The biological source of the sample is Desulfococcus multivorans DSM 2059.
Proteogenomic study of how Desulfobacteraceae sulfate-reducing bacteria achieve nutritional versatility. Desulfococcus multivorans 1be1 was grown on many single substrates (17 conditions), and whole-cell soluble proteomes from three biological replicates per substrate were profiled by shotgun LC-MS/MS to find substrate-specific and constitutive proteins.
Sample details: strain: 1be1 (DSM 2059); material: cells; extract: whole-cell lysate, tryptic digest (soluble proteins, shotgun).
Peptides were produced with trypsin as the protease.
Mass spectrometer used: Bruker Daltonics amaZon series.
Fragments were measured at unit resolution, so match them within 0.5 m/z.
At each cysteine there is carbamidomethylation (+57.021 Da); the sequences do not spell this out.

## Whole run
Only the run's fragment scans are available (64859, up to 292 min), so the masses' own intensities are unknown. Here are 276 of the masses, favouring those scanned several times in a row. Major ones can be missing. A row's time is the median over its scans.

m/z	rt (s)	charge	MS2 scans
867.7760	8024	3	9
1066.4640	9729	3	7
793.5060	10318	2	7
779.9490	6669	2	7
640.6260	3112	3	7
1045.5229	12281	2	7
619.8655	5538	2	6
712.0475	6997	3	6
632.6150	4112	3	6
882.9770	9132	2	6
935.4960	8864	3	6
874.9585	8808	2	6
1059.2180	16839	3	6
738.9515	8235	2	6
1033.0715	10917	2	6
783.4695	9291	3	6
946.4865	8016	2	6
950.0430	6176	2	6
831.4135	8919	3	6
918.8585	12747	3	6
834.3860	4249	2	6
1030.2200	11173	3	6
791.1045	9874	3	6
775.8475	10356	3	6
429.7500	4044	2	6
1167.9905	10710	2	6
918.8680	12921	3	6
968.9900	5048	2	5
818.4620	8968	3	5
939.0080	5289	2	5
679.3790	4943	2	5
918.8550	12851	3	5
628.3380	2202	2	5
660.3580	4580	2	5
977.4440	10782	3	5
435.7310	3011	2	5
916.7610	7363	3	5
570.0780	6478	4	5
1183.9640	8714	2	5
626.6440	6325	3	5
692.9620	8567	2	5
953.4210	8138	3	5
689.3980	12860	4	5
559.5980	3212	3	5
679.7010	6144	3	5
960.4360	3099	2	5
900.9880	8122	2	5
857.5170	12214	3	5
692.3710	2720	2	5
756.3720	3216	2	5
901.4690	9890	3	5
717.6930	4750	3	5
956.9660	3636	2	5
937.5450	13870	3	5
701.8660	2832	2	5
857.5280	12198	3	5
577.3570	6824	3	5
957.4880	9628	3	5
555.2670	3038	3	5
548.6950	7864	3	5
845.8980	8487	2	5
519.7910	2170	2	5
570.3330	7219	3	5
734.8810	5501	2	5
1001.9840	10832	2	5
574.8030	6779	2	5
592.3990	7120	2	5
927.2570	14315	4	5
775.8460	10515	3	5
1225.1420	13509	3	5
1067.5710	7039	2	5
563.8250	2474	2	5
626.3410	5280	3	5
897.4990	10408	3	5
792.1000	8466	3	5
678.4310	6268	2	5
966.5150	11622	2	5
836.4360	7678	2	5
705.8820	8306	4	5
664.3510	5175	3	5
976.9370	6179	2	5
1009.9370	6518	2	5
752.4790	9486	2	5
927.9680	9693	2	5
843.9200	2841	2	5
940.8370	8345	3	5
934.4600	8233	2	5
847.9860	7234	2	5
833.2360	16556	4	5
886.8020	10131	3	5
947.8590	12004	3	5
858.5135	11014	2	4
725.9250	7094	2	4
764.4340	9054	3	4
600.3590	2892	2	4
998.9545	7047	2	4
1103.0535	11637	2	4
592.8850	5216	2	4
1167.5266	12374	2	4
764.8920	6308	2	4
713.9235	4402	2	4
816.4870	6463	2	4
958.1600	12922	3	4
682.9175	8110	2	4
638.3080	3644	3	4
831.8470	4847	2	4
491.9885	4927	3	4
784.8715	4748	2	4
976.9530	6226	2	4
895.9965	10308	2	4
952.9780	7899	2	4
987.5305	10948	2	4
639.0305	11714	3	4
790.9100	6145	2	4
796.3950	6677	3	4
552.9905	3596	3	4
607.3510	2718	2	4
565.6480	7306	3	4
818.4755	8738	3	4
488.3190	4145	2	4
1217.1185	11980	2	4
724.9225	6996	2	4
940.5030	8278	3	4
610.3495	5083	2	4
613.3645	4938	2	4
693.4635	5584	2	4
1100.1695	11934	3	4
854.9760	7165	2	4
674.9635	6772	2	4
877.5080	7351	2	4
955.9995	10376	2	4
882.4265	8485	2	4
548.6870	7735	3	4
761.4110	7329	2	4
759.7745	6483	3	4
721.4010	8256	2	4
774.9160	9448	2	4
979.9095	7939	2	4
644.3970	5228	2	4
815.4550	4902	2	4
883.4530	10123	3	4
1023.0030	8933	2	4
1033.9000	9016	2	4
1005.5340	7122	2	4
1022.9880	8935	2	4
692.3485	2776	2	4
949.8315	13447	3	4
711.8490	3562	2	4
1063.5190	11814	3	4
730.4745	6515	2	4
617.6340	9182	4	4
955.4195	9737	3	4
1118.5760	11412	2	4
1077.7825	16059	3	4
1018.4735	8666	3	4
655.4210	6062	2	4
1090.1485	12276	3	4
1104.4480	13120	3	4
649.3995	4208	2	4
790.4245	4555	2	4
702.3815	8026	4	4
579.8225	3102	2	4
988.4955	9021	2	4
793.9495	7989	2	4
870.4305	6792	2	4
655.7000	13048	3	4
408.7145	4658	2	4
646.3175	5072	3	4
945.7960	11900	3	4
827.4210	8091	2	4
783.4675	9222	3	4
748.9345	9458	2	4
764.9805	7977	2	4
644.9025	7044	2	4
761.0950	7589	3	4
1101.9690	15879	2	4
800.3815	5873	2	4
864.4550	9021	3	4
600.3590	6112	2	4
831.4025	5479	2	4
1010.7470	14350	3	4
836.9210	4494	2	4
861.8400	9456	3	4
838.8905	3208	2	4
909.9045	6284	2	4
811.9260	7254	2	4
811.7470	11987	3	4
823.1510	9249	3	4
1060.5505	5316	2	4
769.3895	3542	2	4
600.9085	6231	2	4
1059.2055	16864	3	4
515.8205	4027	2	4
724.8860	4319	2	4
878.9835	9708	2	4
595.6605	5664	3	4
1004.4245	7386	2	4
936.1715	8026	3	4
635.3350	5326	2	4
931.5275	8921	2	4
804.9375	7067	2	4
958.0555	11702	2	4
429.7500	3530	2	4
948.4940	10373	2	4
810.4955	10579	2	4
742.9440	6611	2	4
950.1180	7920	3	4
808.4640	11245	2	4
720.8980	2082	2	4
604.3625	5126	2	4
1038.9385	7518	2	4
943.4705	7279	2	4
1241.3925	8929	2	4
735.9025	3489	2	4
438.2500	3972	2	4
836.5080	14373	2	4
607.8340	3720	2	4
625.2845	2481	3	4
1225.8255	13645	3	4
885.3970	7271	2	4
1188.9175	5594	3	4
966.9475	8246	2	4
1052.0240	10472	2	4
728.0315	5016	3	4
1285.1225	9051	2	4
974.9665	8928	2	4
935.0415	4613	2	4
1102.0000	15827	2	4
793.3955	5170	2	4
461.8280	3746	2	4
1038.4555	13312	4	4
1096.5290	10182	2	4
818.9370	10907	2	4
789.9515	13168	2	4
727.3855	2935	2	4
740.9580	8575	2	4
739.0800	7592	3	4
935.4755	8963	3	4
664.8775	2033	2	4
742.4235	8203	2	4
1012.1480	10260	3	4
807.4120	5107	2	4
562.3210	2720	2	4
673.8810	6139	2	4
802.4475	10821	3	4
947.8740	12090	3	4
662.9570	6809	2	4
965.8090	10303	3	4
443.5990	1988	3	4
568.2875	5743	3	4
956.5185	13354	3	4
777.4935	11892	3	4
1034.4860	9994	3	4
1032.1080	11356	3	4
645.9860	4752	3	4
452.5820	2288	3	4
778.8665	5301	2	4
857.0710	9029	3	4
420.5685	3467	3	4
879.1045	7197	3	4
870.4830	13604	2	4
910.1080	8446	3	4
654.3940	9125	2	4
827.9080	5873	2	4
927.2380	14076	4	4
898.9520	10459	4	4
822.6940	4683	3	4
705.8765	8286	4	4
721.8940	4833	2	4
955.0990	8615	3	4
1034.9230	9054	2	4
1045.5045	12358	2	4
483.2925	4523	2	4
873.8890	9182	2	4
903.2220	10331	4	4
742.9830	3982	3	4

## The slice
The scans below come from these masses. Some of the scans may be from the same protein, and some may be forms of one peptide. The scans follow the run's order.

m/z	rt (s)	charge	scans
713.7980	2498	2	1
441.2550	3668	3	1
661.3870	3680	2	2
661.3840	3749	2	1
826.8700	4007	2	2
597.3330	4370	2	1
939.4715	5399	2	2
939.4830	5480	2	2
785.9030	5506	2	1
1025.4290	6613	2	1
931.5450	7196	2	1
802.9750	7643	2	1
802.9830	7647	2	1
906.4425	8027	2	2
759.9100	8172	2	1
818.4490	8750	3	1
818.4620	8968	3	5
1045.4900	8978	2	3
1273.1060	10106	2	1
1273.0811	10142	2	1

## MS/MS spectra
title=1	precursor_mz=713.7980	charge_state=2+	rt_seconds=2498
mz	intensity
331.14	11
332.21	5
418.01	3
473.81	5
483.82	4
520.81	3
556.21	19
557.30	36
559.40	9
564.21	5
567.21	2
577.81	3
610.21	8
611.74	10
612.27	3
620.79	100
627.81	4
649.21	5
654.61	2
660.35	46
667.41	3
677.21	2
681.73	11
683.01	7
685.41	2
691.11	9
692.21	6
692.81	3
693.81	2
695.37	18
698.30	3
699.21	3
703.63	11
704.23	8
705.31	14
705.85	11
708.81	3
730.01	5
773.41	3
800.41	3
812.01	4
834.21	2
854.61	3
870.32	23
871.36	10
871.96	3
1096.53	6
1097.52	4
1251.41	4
Labelled peaks: no assignments
Best candidate: no confident match

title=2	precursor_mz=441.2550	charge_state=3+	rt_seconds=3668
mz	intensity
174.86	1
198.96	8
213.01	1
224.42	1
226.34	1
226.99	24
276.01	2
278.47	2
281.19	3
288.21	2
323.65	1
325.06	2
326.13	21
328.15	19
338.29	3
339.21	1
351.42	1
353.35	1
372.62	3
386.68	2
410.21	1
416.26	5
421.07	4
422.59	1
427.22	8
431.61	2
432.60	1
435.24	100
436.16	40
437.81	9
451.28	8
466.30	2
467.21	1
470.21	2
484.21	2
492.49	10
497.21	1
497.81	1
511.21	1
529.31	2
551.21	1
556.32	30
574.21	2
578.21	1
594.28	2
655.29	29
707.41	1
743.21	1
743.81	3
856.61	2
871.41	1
Labelled peaks: 338.29: y2 +YR, 451.28: y3 +L, 326.13: y5++ +TV, 492.49: b10++, 427.22: b9-H2O++, 435.24: precursor-H2O+++
Best candidate: KVTVGGETVLYR [95%]

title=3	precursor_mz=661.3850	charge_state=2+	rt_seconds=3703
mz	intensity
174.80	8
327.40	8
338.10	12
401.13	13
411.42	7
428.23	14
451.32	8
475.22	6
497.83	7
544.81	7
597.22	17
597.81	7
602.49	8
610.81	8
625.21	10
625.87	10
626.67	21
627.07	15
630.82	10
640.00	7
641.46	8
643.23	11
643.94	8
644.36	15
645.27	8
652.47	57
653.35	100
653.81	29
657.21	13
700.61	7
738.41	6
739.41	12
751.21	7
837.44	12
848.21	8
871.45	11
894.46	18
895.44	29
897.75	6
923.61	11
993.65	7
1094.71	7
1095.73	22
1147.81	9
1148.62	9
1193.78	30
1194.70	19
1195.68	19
Labelled peaks: 338.10: y2 +YR, 451.32: y3 +L, 837.44: y7, 894.46: y8 +G, 993.65: y9 +V, 1094.71: y10 +T, 1193.78: y11 +V, 597.22: y11++, 428.23: b4, 871.45: b9, 411.42: b4-NH3, 652.47: precursor-H2O++, 1194.70: y11 13C
Best candidate: KVTVGGETVLYR [99%]

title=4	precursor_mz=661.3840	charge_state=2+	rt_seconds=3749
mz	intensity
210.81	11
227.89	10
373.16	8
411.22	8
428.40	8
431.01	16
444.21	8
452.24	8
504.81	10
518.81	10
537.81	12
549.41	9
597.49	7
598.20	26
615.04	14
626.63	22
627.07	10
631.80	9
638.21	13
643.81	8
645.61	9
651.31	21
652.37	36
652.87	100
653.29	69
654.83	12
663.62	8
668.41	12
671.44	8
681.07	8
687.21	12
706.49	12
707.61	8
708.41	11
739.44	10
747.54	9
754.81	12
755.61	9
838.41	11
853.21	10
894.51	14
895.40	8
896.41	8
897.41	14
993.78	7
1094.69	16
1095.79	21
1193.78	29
Same precursor as scan 3. Recurring here: that scan's b4, y8, y9, y10, y11 and y11++.
Labelled peaks: 651.31: y5, 894.51: y8 +GGE, 993.78: y9 +V, 1094.69: y10 +T, 1193.78: y11 +V, 597.49: y11++, 428.40: b4, 671.44: b7 +GGE, 411.22: b4-NH3, 652.37: precursor-H2O++, 895.40: y8 13C
Best candidate: KVTVGGETVLYR [90%]

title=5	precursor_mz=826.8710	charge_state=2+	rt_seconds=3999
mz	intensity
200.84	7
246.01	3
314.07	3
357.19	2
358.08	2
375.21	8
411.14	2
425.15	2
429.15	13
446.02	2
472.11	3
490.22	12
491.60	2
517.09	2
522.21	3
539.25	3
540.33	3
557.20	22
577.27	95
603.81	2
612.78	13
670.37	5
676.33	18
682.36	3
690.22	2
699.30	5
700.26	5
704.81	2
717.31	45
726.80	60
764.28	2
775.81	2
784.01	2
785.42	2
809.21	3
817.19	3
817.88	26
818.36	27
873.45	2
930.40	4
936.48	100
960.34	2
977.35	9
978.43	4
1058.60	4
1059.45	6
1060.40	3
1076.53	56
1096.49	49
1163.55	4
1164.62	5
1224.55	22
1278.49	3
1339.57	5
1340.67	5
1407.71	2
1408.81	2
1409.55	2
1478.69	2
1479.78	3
Labelled peaks: 375.21: y3 +EAR, 490.22: y4 +D, 577.27: y5 +S, 676.33: y6 +V, 936.48: y8 +PY, 1096.49: y9 +C, 1224.55: y10 +Q, 612.78: y10++, 1339.57: y11 +D, 670.37: y11++, 726.80: y12++ +L, 314.07: b3 +AEL, 429.15: b4 +D, 557.20: b5 +Q, 717.31: b6 +C, 977.35: b8 +PY, 1076.53: b9 +V, 1163.55: b10 +S, 1278.49: b11 +D, 1407.71: b12 +E, 1478.69: b13 +A, 357.19: y3-H2O, 603.81: y10-H2O++, 411.14: b4-H2O, 539.25: b5-H2O, 699.30: b6-H2O, 700.26: b6-NH3, 960.34: b8-NH3, 1058.60: b9-H2O, 1059.45: b9-NH3, 817.88: precursor-H2O++, 978.43: b8 13C, 1060.40: b9-NH3 13C, 1340.67: y11 13C, 1408.81: b12 13C
Best candidate: AELDQCPYVSDEAR [99%]

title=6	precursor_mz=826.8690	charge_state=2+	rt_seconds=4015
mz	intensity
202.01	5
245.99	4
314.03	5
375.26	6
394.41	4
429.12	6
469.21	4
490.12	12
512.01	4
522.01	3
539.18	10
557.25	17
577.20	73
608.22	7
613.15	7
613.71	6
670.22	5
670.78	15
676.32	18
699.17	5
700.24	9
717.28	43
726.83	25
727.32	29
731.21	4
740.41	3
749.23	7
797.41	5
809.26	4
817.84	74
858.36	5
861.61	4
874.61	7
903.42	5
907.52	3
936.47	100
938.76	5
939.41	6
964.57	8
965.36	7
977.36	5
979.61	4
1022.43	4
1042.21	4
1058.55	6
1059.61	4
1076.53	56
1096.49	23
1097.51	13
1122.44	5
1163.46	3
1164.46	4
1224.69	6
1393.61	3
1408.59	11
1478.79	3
The same precursor as scan 5 and at about the same time. The peaks in common include that scan's y3, y4, y5, y6, y8, y9, y10 and y11++.
Labelled peaks: 245.99: y2 +AR, 375.26: y3 +E, 490.12: y4 +D, 577.20: y5 +S, 676.32: y6 +V, 936.47: y8 +PY, 1096.49: y9 +C, 1224.69: y10 +Q, 670.78: y11++ +D, 727.32: y12++ +L, 314.03: b3 +AEL, 429.12: b4 +D, 557.25: b5 +Q, 717.28: b6 +C, 977.36: b8 +PY, 1076.53: b9 +V, 1163.46: b10 +S, 1478.79: b13 +DEA, 539.18: b5-H2O, 699.17: b6-H2O, 700.24: b6-NH3, 797.41: b7-NH3, 1058.55: b9-H2O, 817.84: precursor-H2O++, 1059.61: b9-H2O 13C, 1097.51: y9 13C
Best candidate: AELDQCPYVSDEAR [99%]

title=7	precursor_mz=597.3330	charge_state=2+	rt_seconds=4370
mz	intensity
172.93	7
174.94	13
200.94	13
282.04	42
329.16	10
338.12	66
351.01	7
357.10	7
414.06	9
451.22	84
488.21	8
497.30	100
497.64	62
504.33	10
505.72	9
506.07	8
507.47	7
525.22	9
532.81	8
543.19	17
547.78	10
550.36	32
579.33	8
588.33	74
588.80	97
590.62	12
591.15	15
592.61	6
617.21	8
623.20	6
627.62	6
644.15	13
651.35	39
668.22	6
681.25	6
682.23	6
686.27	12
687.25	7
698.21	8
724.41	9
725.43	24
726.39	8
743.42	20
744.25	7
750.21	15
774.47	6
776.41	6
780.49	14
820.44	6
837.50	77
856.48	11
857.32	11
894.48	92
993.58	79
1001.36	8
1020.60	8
Against scan 4, this peptide measures about 128.10 Da lighter. The peaks in common include scan 4's y5, y8 and y9. Moved by the same mass: scan 4's b7 to 543.19 (b6 here).
Labelled peaks: 174.94: y1 +R, 338.12: y2 +Y, 451.22: y3 +L, 550.36: y4 +V, 651.35: y5 +T, 780.49: y6 +E, 837.50: y7 +G, 894.48: y8 +G, 993.58: y9 +V, 497.30: y9++, 547.78: y10++ +T, 200.94: b2 +VT, 357.10: b4 +VG, 414.06: b5 +G, 543.19: b6 +E, 644.15: b7 +T, 743.42: b8 +V, 856.48: b9 +L, 820.44: y7-NH3, 282.04: b3-H2O, 525.22: b6-H2O, 725.43: b8-H2O, 1001.36: b10-H2O, 172.93: a2, 329.16: a4, 588.80: precursor-H2O++, 726.39: b8-H2O 13C, 744.25: b8 13C
Best candidate: VTVGGETVLYR [99%]

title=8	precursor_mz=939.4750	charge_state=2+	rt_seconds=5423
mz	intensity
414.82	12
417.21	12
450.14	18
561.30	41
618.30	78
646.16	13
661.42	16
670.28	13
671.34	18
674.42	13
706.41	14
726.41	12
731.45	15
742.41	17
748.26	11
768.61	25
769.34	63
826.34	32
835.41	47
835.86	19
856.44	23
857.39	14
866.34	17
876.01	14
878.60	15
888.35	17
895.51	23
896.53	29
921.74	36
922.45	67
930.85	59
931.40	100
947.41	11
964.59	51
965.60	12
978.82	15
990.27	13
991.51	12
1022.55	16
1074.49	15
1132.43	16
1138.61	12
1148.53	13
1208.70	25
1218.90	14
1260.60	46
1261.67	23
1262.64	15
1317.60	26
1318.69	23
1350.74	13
Labelled peaks: 561.30: y5, 618.30: y6 +G, 731.45: y7 +L, 1022.55: y9 +QY, 1208.70: y11 +AD, 835.41: y15++, 450.14: b4, 670.28: b6 +GY, 856.44: b8 +AD, 1260.60: b11 +QYL, 1317.60: b12 +G, 930.85: precursor-H2O++, 931.40: precursor-NH3++, 857.39: b8 13C, 1261.67: b11 13C, 1318.69: b12 13C
Best candidate: AHQLGYADQYLGPPGYK [99%]

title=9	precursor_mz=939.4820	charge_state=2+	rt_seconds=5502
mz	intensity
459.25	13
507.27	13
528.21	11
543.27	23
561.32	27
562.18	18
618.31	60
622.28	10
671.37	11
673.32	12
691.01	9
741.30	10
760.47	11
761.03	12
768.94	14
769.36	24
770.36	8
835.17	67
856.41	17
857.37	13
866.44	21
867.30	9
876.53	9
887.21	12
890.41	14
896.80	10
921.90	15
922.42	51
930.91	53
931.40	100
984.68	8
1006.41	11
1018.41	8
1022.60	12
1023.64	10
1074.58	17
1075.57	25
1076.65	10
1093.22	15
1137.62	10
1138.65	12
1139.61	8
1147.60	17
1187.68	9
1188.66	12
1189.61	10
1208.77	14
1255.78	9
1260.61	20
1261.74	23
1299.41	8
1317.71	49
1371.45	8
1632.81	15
The same precursor as scan 8. Shared peaks include scan 8's b8, b11, b12, y5, y6, y9 and y15++.
Labelled peaks: 561.32: y5, 618.31: y6 +G, 1022.60: y9 +QYL, 1137.62: y10 +D, 835.17: y15++, 507.27: b5, 741.30: b7 +YA, 856.41: b8 +D, 1147.60: b10 +QY, 1260.61: b11 +L, 1317.71: b12 +G, 866.44: b16++, 543.27: y5-H2O, 930.91: precursor-H2O++, 931.40: precursor-NH3++
Best candidate: AHQLGYADQYLGPPGYK [99%]

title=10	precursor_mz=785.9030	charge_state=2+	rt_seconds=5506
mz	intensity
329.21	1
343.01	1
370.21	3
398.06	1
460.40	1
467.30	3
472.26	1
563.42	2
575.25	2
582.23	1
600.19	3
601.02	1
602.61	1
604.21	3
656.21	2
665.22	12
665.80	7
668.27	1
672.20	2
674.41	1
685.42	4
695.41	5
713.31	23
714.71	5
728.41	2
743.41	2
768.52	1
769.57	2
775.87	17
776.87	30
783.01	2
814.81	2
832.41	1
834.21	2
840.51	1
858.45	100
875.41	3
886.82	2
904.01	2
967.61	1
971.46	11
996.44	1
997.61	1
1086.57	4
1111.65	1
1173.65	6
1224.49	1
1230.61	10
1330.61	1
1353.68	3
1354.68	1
Labelled peaks: 858.45: y8, 971.46: y9 +I, 1086.57: y10 +D, 1173.65: y11 +S, 1230.61: y12 +G, 665.22: y13++ +V, 600.19: b7, 713.31: b8 +I, 1353.68: b14, 743.41: y7-H2O, 467.30: b6-H2O, 695.41: b8-H2O, 370.21: a5, 685.42: a8, 776.87: precursor-H2O++, 601.02: b7 13C, 1354.68: b14 13C
Best candidate: AAVVGSDIPDADLEAK [99%]

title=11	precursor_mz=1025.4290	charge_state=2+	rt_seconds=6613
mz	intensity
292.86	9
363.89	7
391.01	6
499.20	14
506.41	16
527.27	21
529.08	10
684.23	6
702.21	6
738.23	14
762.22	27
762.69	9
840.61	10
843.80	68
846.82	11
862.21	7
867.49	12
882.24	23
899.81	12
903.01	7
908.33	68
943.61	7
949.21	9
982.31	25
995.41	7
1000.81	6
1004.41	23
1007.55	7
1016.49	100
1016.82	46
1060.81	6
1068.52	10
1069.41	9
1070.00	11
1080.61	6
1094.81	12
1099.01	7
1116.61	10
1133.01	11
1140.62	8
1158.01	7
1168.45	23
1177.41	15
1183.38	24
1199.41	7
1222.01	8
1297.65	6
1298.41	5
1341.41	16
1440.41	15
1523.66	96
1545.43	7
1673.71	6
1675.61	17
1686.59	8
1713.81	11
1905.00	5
Labelled peaks: 506.41: y4, 738.23: y6 +MT, 867.49: y7 +E, 982.31: y8 +D, 1168.45: y9 +W, 1297.65: y10 +E, 1523.66: y12 +PE, 762.22: y12++, 1686.59: y13 +Y, 843.80: y13++, 908.33: y14++ +E, 363.89: b3 +AYE, 527.27: b4 +Y, 882.24: b7 +PEE, 1068.52: b8 +W, 1183.38: b9 +D, 1673.71: b13, 499.20: a4, 1016.49: precursor-H2O++
Best candidate: AYEYPEEWDEMTETEK [99%]

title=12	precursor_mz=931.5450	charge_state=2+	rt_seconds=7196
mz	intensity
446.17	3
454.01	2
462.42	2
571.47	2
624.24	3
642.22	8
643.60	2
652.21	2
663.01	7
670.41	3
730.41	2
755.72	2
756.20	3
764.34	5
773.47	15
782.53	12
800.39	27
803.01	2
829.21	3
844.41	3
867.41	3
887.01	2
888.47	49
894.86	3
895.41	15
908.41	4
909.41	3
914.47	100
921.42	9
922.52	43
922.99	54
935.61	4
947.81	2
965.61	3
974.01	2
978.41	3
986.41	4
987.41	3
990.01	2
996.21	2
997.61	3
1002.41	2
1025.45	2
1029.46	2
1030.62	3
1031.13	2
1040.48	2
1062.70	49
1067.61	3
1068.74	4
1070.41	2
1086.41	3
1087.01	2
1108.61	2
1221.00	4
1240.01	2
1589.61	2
Labelled peaks: 446.17: y4, 965.61: y9, 1062.70: y10 +P, 800.39: b8, 773.47: b15++, 782.53: b8-H2O, 922.52: precursor-H2O++
Best candidate: EKLAEASAPPILPVEIGK [99%]

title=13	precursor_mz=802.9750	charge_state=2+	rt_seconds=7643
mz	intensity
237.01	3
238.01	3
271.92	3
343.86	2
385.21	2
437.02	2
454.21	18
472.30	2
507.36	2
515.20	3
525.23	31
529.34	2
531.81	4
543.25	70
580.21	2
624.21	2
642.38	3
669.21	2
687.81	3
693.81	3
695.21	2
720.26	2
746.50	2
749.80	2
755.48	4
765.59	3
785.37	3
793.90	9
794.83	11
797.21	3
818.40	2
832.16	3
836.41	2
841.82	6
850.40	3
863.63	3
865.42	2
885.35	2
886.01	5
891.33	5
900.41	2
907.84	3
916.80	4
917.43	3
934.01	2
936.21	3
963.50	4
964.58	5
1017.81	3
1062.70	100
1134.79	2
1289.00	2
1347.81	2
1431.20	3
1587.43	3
Labelled peaks: 642.38: y6, 755.48: y7 +L, 1062.70: y10 +PPI, 531.81: y10++, 385.21: b4, 472.30: b5 +S, 543.25: b6 +A, 850.40: b9 +PPI, 963.50: b10 +L, 454.21: b5-H2O, 525.23: b6-H2O, 515.20: a6, 793.90: precursor-H2O++, 794.83: precursor-NH3++
Best candidate: LAEASAPPILPVEIGK [90%]

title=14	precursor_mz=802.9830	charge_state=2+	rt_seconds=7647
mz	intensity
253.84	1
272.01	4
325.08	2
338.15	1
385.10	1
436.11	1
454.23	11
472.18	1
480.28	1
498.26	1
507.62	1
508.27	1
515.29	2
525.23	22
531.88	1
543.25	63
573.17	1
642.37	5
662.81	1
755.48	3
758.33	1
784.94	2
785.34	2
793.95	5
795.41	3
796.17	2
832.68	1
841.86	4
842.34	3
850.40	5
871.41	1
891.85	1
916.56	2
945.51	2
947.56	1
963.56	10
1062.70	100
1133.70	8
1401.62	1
The same precursor as scan 13 and at about the same time. Shared peaks include scan 13's b6, b9, b10, y6, y7 and y10.
Labelled peaks: 642.37: y6, 755.48: y7 +L, 1062.70: y10 +PPI, 1133.70: y11 +A, 543.25: b6, 850.40: b9 +PPI, 963.56: b10 +L, 454.23: b5-H2O, 525.23: b6-H2O, 945.51: b10-H2O, 793.95: precursor-H2O++
Best candidate: LAEASAPPILPVEIGK [90%]

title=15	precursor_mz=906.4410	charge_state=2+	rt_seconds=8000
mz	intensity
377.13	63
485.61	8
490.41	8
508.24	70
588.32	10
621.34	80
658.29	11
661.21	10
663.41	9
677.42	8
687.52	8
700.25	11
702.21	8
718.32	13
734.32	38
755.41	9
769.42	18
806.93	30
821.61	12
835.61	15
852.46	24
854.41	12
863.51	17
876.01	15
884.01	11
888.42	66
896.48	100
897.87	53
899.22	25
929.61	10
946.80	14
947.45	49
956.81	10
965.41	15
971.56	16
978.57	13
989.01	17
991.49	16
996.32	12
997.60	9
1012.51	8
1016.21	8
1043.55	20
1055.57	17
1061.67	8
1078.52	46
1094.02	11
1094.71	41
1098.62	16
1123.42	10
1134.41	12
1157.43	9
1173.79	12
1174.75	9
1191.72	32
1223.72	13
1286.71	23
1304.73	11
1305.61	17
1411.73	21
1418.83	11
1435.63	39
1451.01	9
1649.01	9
Labelled peaks: 377.13: y3 +TEK, 508.24: y4 +M, 621.34: y5 +L, 734.32: y6 +I, 947.45: y8 +NV, 1094.71: y9 +F, 1223.72: y10 +E, 1411.73: y12 +TS, 718.32: b7, 1078.52: b10 +FNV, 1191.72: b11 +I, 1304.73: b12 +L, 1435.63: b13 +M, 490.41: y4-H2O, 929.61: y8-H2O, 700.25: b7-H2O, 1286.71: b12-H2O, 1418.83: b13-NH3, 897.87: precursor-H2O++
Best candidate: TVAETSEFNVILMTEK [99%]

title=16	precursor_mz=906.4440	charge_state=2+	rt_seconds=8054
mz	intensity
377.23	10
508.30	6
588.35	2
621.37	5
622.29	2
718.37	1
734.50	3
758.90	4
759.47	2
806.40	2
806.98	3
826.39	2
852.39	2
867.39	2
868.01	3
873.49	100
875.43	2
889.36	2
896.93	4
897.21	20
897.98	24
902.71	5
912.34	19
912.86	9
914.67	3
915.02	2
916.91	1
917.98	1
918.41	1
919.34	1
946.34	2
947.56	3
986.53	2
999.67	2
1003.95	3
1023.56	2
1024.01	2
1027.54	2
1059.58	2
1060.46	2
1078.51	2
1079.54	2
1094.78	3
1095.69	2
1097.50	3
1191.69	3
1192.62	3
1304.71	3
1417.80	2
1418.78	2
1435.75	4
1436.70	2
Same precursor as scan 15. Recurring here: scan 15's b12, b13, y3, y4, y5, y6, y8 and y9.
Labelled peaks: 377.23: y3 +TEK, 508.30: y4 +M, 621.37: y5 +L, 734.50: y6 +I, 947.56: y8 +NV, 1094.78: y9 +F, 718.37: b7, 1078.51: b10 +FNV, 1191.69: b11 +I, 1304.71: b12 +L, 1435.75: b13 +M, 1418.78: b13-NH3, 897.21: precursor-H2O++, 622.29: y5 13C, 1095.69: y9 13C, 1436.70: b13 13C
Best candidate: TVAETSEFNVILMTEK [90%]

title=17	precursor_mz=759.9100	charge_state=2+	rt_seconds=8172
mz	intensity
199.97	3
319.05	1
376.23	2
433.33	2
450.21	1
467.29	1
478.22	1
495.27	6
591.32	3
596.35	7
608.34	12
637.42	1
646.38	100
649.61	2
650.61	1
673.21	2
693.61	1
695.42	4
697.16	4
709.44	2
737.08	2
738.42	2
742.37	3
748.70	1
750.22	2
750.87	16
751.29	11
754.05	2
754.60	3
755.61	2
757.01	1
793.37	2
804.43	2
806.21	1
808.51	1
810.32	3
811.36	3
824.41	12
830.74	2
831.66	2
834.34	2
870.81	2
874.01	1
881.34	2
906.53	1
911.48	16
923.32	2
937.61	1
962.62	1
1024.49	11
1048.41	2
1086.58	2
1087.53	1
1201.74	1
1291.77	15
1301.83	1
Labelled peaks: 376.23: y4, 433.33: y5 +G, 596.35: y6 +Y, 709.44: y7 +I, 824.41: y8 +D, 911.48: y9 +S, 1024.49: y10 +I, 1291.77: y13 +PGL, 646.38: y13++, 495.27: b5, 608.34: b6 +I, 695.42: b7 +S, 810.32: b8 +D, 1086.58: b10 +IY, 591.32: b6-NH3, 750.87: precursor-H2O++, 1087.53: b10 13C
Best candidate: NLPGLISDIYGGTAK [99%]

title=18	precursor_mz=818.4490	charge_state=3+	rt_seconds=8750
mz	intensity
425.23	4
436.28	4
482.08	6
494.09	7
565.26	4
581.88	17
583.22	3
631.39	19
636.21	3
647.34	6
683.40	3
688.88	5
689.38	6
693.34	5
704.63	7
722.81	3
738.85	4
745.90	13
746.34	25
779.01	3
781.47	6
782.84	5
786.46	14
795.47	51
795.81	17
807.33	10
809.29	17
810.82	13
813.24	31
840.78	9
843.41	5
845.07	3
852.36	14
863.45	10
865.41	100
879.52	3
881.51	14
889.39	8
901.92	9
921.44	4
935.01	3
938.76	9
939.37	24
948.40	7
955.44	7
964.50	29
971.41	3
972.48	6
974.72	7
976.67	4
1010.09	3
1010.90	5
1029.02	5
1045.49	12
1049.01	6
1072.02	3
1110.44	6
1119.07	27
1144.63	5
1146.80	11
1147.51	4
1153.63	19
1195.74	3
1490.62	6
Labelled peaks: 436.28: y4, 693.34: y7 +DAA, 879.52: b8, 581.88: b11++ +LVA, 631.39: b12++ +V, 746.34: b14++ +ND, 795.47: b15++ +V, 938.76: b18++ +NGD, 1045.49: b21++ +AAA, 1119.07: b22++ +F, 1144.63: b11-H2O, 786.46: b15-H2O++, 964.50: a9, 852.36: y17++ or b16++, 813.24: precursor-NH3+++
Best candidate: VGLNLRPELVAVNDVNGDAAAFAK [99%]

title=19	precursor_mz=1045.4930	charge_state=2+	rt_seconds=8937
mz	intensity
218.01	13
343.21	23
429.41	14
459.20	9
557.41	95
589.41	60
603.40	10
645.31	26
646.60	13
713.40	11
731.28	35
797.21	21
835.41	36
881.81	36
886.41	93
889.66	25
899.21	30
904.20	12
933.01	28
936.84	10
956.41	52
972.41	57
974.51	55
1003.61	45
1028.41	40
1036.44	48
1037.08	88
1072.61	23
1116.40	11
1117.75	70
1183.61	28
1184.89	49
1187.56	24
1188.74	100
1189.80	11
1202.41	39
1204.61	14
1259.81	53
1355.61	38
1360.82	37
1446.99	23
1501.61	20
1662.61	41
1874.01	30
Labelled peaks: 218.01: y2 +AK, 459.20: y5 +GAL, 645.31: y6 +W, 889.66: y8 +DE, 1116.40: y10 +NI, 1187.56: y11 +A, 1501.61: y15, 429.41: b4, 589.41: b5 +C, 731.28: b7 +AA, 974.51: b10 +TAA, 713.40: b7-H2O, 956.41: b10-H2O, 1183.61: b12-H2O, 1036.44: precursor-H2O++
Best candidate: SPLMCAATAANIDEWGALAK [90%]

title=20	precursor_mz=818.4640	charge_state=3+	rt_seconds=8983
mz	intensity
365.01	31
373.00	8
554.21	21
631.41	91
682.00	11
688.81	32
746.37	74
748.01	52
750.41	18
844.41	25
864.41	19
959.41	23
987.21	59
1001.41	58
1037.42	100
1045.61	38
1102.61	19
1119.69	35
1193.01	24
Labelled peaks: 365.01: y3 +FAK, 864.41: y9, 682.00: y14++, 631.41: b12++, 688.81: b13++ +N, 746.37: b14++ +D, 750.41: y8 or b7, 844.41: b16-NH3++ or y17-NH3++
Best candidate: VGLNLRPELVAVNDVNGDAAAFAK [90%]

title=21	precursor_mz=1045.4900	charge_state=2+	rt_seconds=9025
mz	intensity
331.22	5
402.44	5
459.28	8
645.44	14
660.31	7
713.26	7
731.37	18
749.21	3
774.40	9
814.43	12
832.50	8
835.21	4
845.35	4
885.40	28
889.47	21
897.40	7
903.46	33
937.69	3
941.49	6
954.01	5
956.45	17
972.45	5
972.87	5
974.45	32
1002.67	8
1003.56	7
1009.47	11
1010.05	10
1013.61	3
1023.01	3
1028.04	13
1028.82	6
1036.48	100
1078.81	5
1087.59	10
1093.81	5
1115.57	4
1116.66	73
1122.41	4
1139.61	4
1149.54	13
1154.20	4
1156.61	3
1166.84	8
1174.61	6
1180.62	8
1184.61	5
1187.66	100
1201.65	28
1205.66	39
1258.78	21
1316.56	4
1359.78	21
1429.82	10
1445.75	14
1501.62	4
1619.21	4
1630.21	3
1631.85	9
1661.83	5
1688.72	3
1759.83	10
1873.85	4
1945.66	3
Same precursor as scan 19. Shared peaks include that scan's b7, b10, y5, y6, y8, y10 and y11.
Labelled peaks: 331.22: y3 +LAK, 402.44: y4 +A, 459.28: y5 +G, 645.44: y6 +W, 774.40: y7 +E, 889.47: y8 +D, 1002.67: y9 +I, 1116.66: y10 +N, 1187.66: y11 +A, 1258.78: y12 +A, 1359.78: y13 +T, 1661.83: y16 +CAA, 660.31: b6, 731.37: b7 +A, 832.50: b8 +T, 903.46: b9 +A, 974.45: b10 +A, 1201.65: b12 +NI, 1316.56: b13 +D, 1445.75: b14 +E, 1631.85: b15 +W, 1688.72: b16 +G, 1759.83: b17 +A, 713.26: b7-H2O, 814.43: b8-H2O, 885.40: b9-H2O, 956.45: b10-H2O, 1184.61: b12-NH3, 1036.48: precursor-H2O++
Best candidate: SPLMCAATAANIDEWGALAK [99%]

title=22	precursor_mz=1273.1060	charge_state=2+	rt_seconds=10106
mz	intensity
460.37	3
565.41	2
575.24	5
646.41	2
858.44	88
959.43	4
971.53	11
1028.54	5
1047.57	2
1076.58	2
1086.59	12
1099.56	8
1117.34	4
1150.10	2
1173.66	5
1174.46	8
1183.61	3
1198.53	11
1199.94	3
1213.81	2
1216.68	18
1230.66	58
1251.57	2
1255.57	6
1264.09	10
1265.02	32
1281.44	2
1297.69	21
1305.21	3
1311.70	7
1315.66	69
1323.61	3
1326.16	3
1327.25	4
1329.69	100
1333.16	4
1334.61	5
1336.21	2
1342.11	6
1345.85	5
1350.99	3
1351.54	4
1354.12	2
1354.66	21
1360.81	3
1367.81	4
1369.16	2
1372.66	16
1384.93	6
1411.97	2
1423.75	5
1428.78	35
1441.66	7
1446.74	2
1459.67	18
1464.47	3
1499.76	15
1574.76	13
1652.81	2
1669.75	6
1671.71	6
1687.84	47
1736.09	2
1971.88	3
Against scan 10, this peptide measures about 974.41 Da heavier. Shared peaks include that scan's y8, y9, y10, y11 and y12. Shifted by that mass: that scan's b7 to 1574.76 (b15 here), b8 to 1687.84 (b16 here).
Labelled peaks: 460.37: y4, 575.24: y5 +D, 646.41: y6 +A, 858.44: y8 +PD, 971.53: y9 +I, 1086.59: y10 +D, 1173.66: y11 +S, 1230.66: y12 +G, 1329.69: y13 +V, 1428.78: y14 +V, 1499.76: y15 +A, 1216.68: b11, 1315.66: b12 +V, 1372.66: b13 +G, 1459.67: b14 +S, 1574.76: b15 +D, 1687.84: b16 +I, 1311.70: y13-H2O, 1028.54: b9-H2O, 1099.56: b10-H2O, 1198.53: b11-H2O, 1297.69: b12-H2O, 1354.66: b13-H2O, 1441.66: b14-H2O, 1669.75: b16-H2O, 1264.09: precursor-H2O++, 1265.02: precursor-NH3++
Best candidate: TFFNACAYAAVVGSDIPDADLEAK [90%]

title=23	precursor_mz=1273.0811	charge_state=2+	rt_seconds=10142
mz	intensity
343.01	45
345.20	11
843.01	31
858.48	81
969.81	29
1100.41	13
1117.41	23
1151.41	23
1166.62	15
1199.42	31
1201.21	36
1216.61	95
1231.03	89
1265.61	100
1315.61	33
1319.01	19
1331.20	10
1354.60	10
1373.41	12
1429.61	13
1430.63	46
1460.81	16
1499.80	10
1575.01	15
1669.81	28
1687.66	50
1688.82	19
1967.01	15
The same precursor as scan 22. Shared peaks include scan 22's b11, b12, b15, b16, y8, y12 and y15.
Labelled peaks: 858.48: y8, 1231.03: y12, 1499.80: y15 +AVV, 1117.41: b10, 1216.61: b11 +V, 1315.61: b12 +V, 1575.01: b15 +GSD, 1687.66: b16 +I, 1100.41: b10-NH3, 1199.42: b11-NH3, 1354.60: b13-H2O, 1669.81: b16-H2O, 1688.82: b16 13C
Best candidate: TFFNACAYAAVVGSDIPDADLEAK [90%]

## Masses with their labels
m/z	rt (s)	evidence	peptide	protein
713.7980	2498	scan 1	unknown	-
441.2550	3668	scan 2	KVTVGGETVLYR	CO dehydrogenase/acetyl-CoA synthase delta subunit, TIM barrel (S7TGG6)
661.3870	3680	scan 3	KVTVGGETVLYR	CO dehydrogenase/acetyl-CoA synthase delta subunit, TIM barrel (S7TGG6)
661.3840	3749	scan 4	KVTVGGETVLYR	CO dehydrogenase/acetyl-CoA synthase delta subunit, TIM barrel (S7TGG6)
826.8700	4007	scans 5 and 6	AELDQCPYVSDEAR	CO dehydrogenase/acetyl-CoA synthase delta subunit, TIM barrel (S7TGG6)
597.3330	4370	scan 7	VTVGGETVLYR	CO dehydrogenase/acetyl-CoA synthase delta subunit, TIM barrel (S7TGG6)
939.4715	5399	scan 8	AHQLGYADQYLGPPGYK	Peptidase M24 (S7VKC7)
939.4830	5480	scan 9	AHQLGYADQYLGPPGYK	Peptidase M24 (S7VKC7)
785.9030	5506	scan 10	AAVVGSDIPDADLEAK	CO dehydrogenase/acetyl-CoA synthase delta subunit, TIM barrel (S7TGG6)
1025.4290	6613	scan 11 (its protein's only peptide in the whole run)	AYEYPEEWDEMTETEK	Glutamine amidotransferase class-II (S7TPS0) (rests on one peptide)
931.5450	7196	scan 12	EKLAEASAPPILPVEIGK	CO dehydrogenase/acetyl-CoA synthase delta subunit, TIM barrel (S7TGG6)
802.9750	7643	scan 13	LAEASAPPILPVEIGK	CO dehydrogenase/acetyl-CoA synthase delta subunit, TIM barrel (S7TGG6)
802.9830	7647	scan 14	LAEASAPPILPVEIGK	CO dehydrogenase/acetyl-CoA synthase delta subunit, TIM barrel (S7TGG6)
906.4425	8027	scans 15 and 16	TVAETSEFNVILMTEK	CO dehydrogenase/acetyl-CoA synthase delta subunit, TIM barrel (S7TGG6)
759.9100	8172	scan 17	NLPGLISDIYGGTAK	Peptidase M24 (S7VKC7)
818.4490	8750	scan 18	VGLNLRPELVAVNDVNGDAAAFAK	CO dehydrogenase/acetyl-CoA synthase delta subunit, TIM barrel (S7TGG6)
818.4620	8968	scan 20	VGLNLRPELVAVNDVNGDAAAFAK	CO dehydrogenase/acetyl-CoA synthase delta subunit, TIM barrel (S7TGG6)
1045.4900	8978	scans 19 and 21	SPLMCAATAANIDEWGALAK	CO dehydrogenase/acetyl-CoA synthase delta subunit, TIM barrel (S7TGG6)
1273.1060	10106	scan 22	TFFNACAYAAVVGSDIPDADLEAK	CO dehydrogenase/acetyl-CoA synthase delta subunit, TIM barrel (S7TGG6)
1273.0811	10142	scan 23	TFFNACAYAAVVGSDIPDADLEAK	CO dehydrogenase/acetyl-CoA synthase delta subunit, TIM barrel (S7TGG6)

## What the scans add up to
- Scans 2, 3, 4, 5, 6, 7, 10, 12, 13, 14, 15, 16, 18, 19, 20, 21, 22 and 23: 10 peptides of CO dehydrogenase/acetyl-CoA synthase delta subunit, TIM barrel (dsmv_0561, S7TGG6). These scans cover residues 37-68, 72-83, 87-110, 122-145, 149-164 and 179-198 of its 448 residues.
- Scans 8, 9 and 17: 2 peptides of Peptidase M24 (dsmv_3739, S7VKC7). These scans cover residues 92-106 and 315-331 of its 403 residues.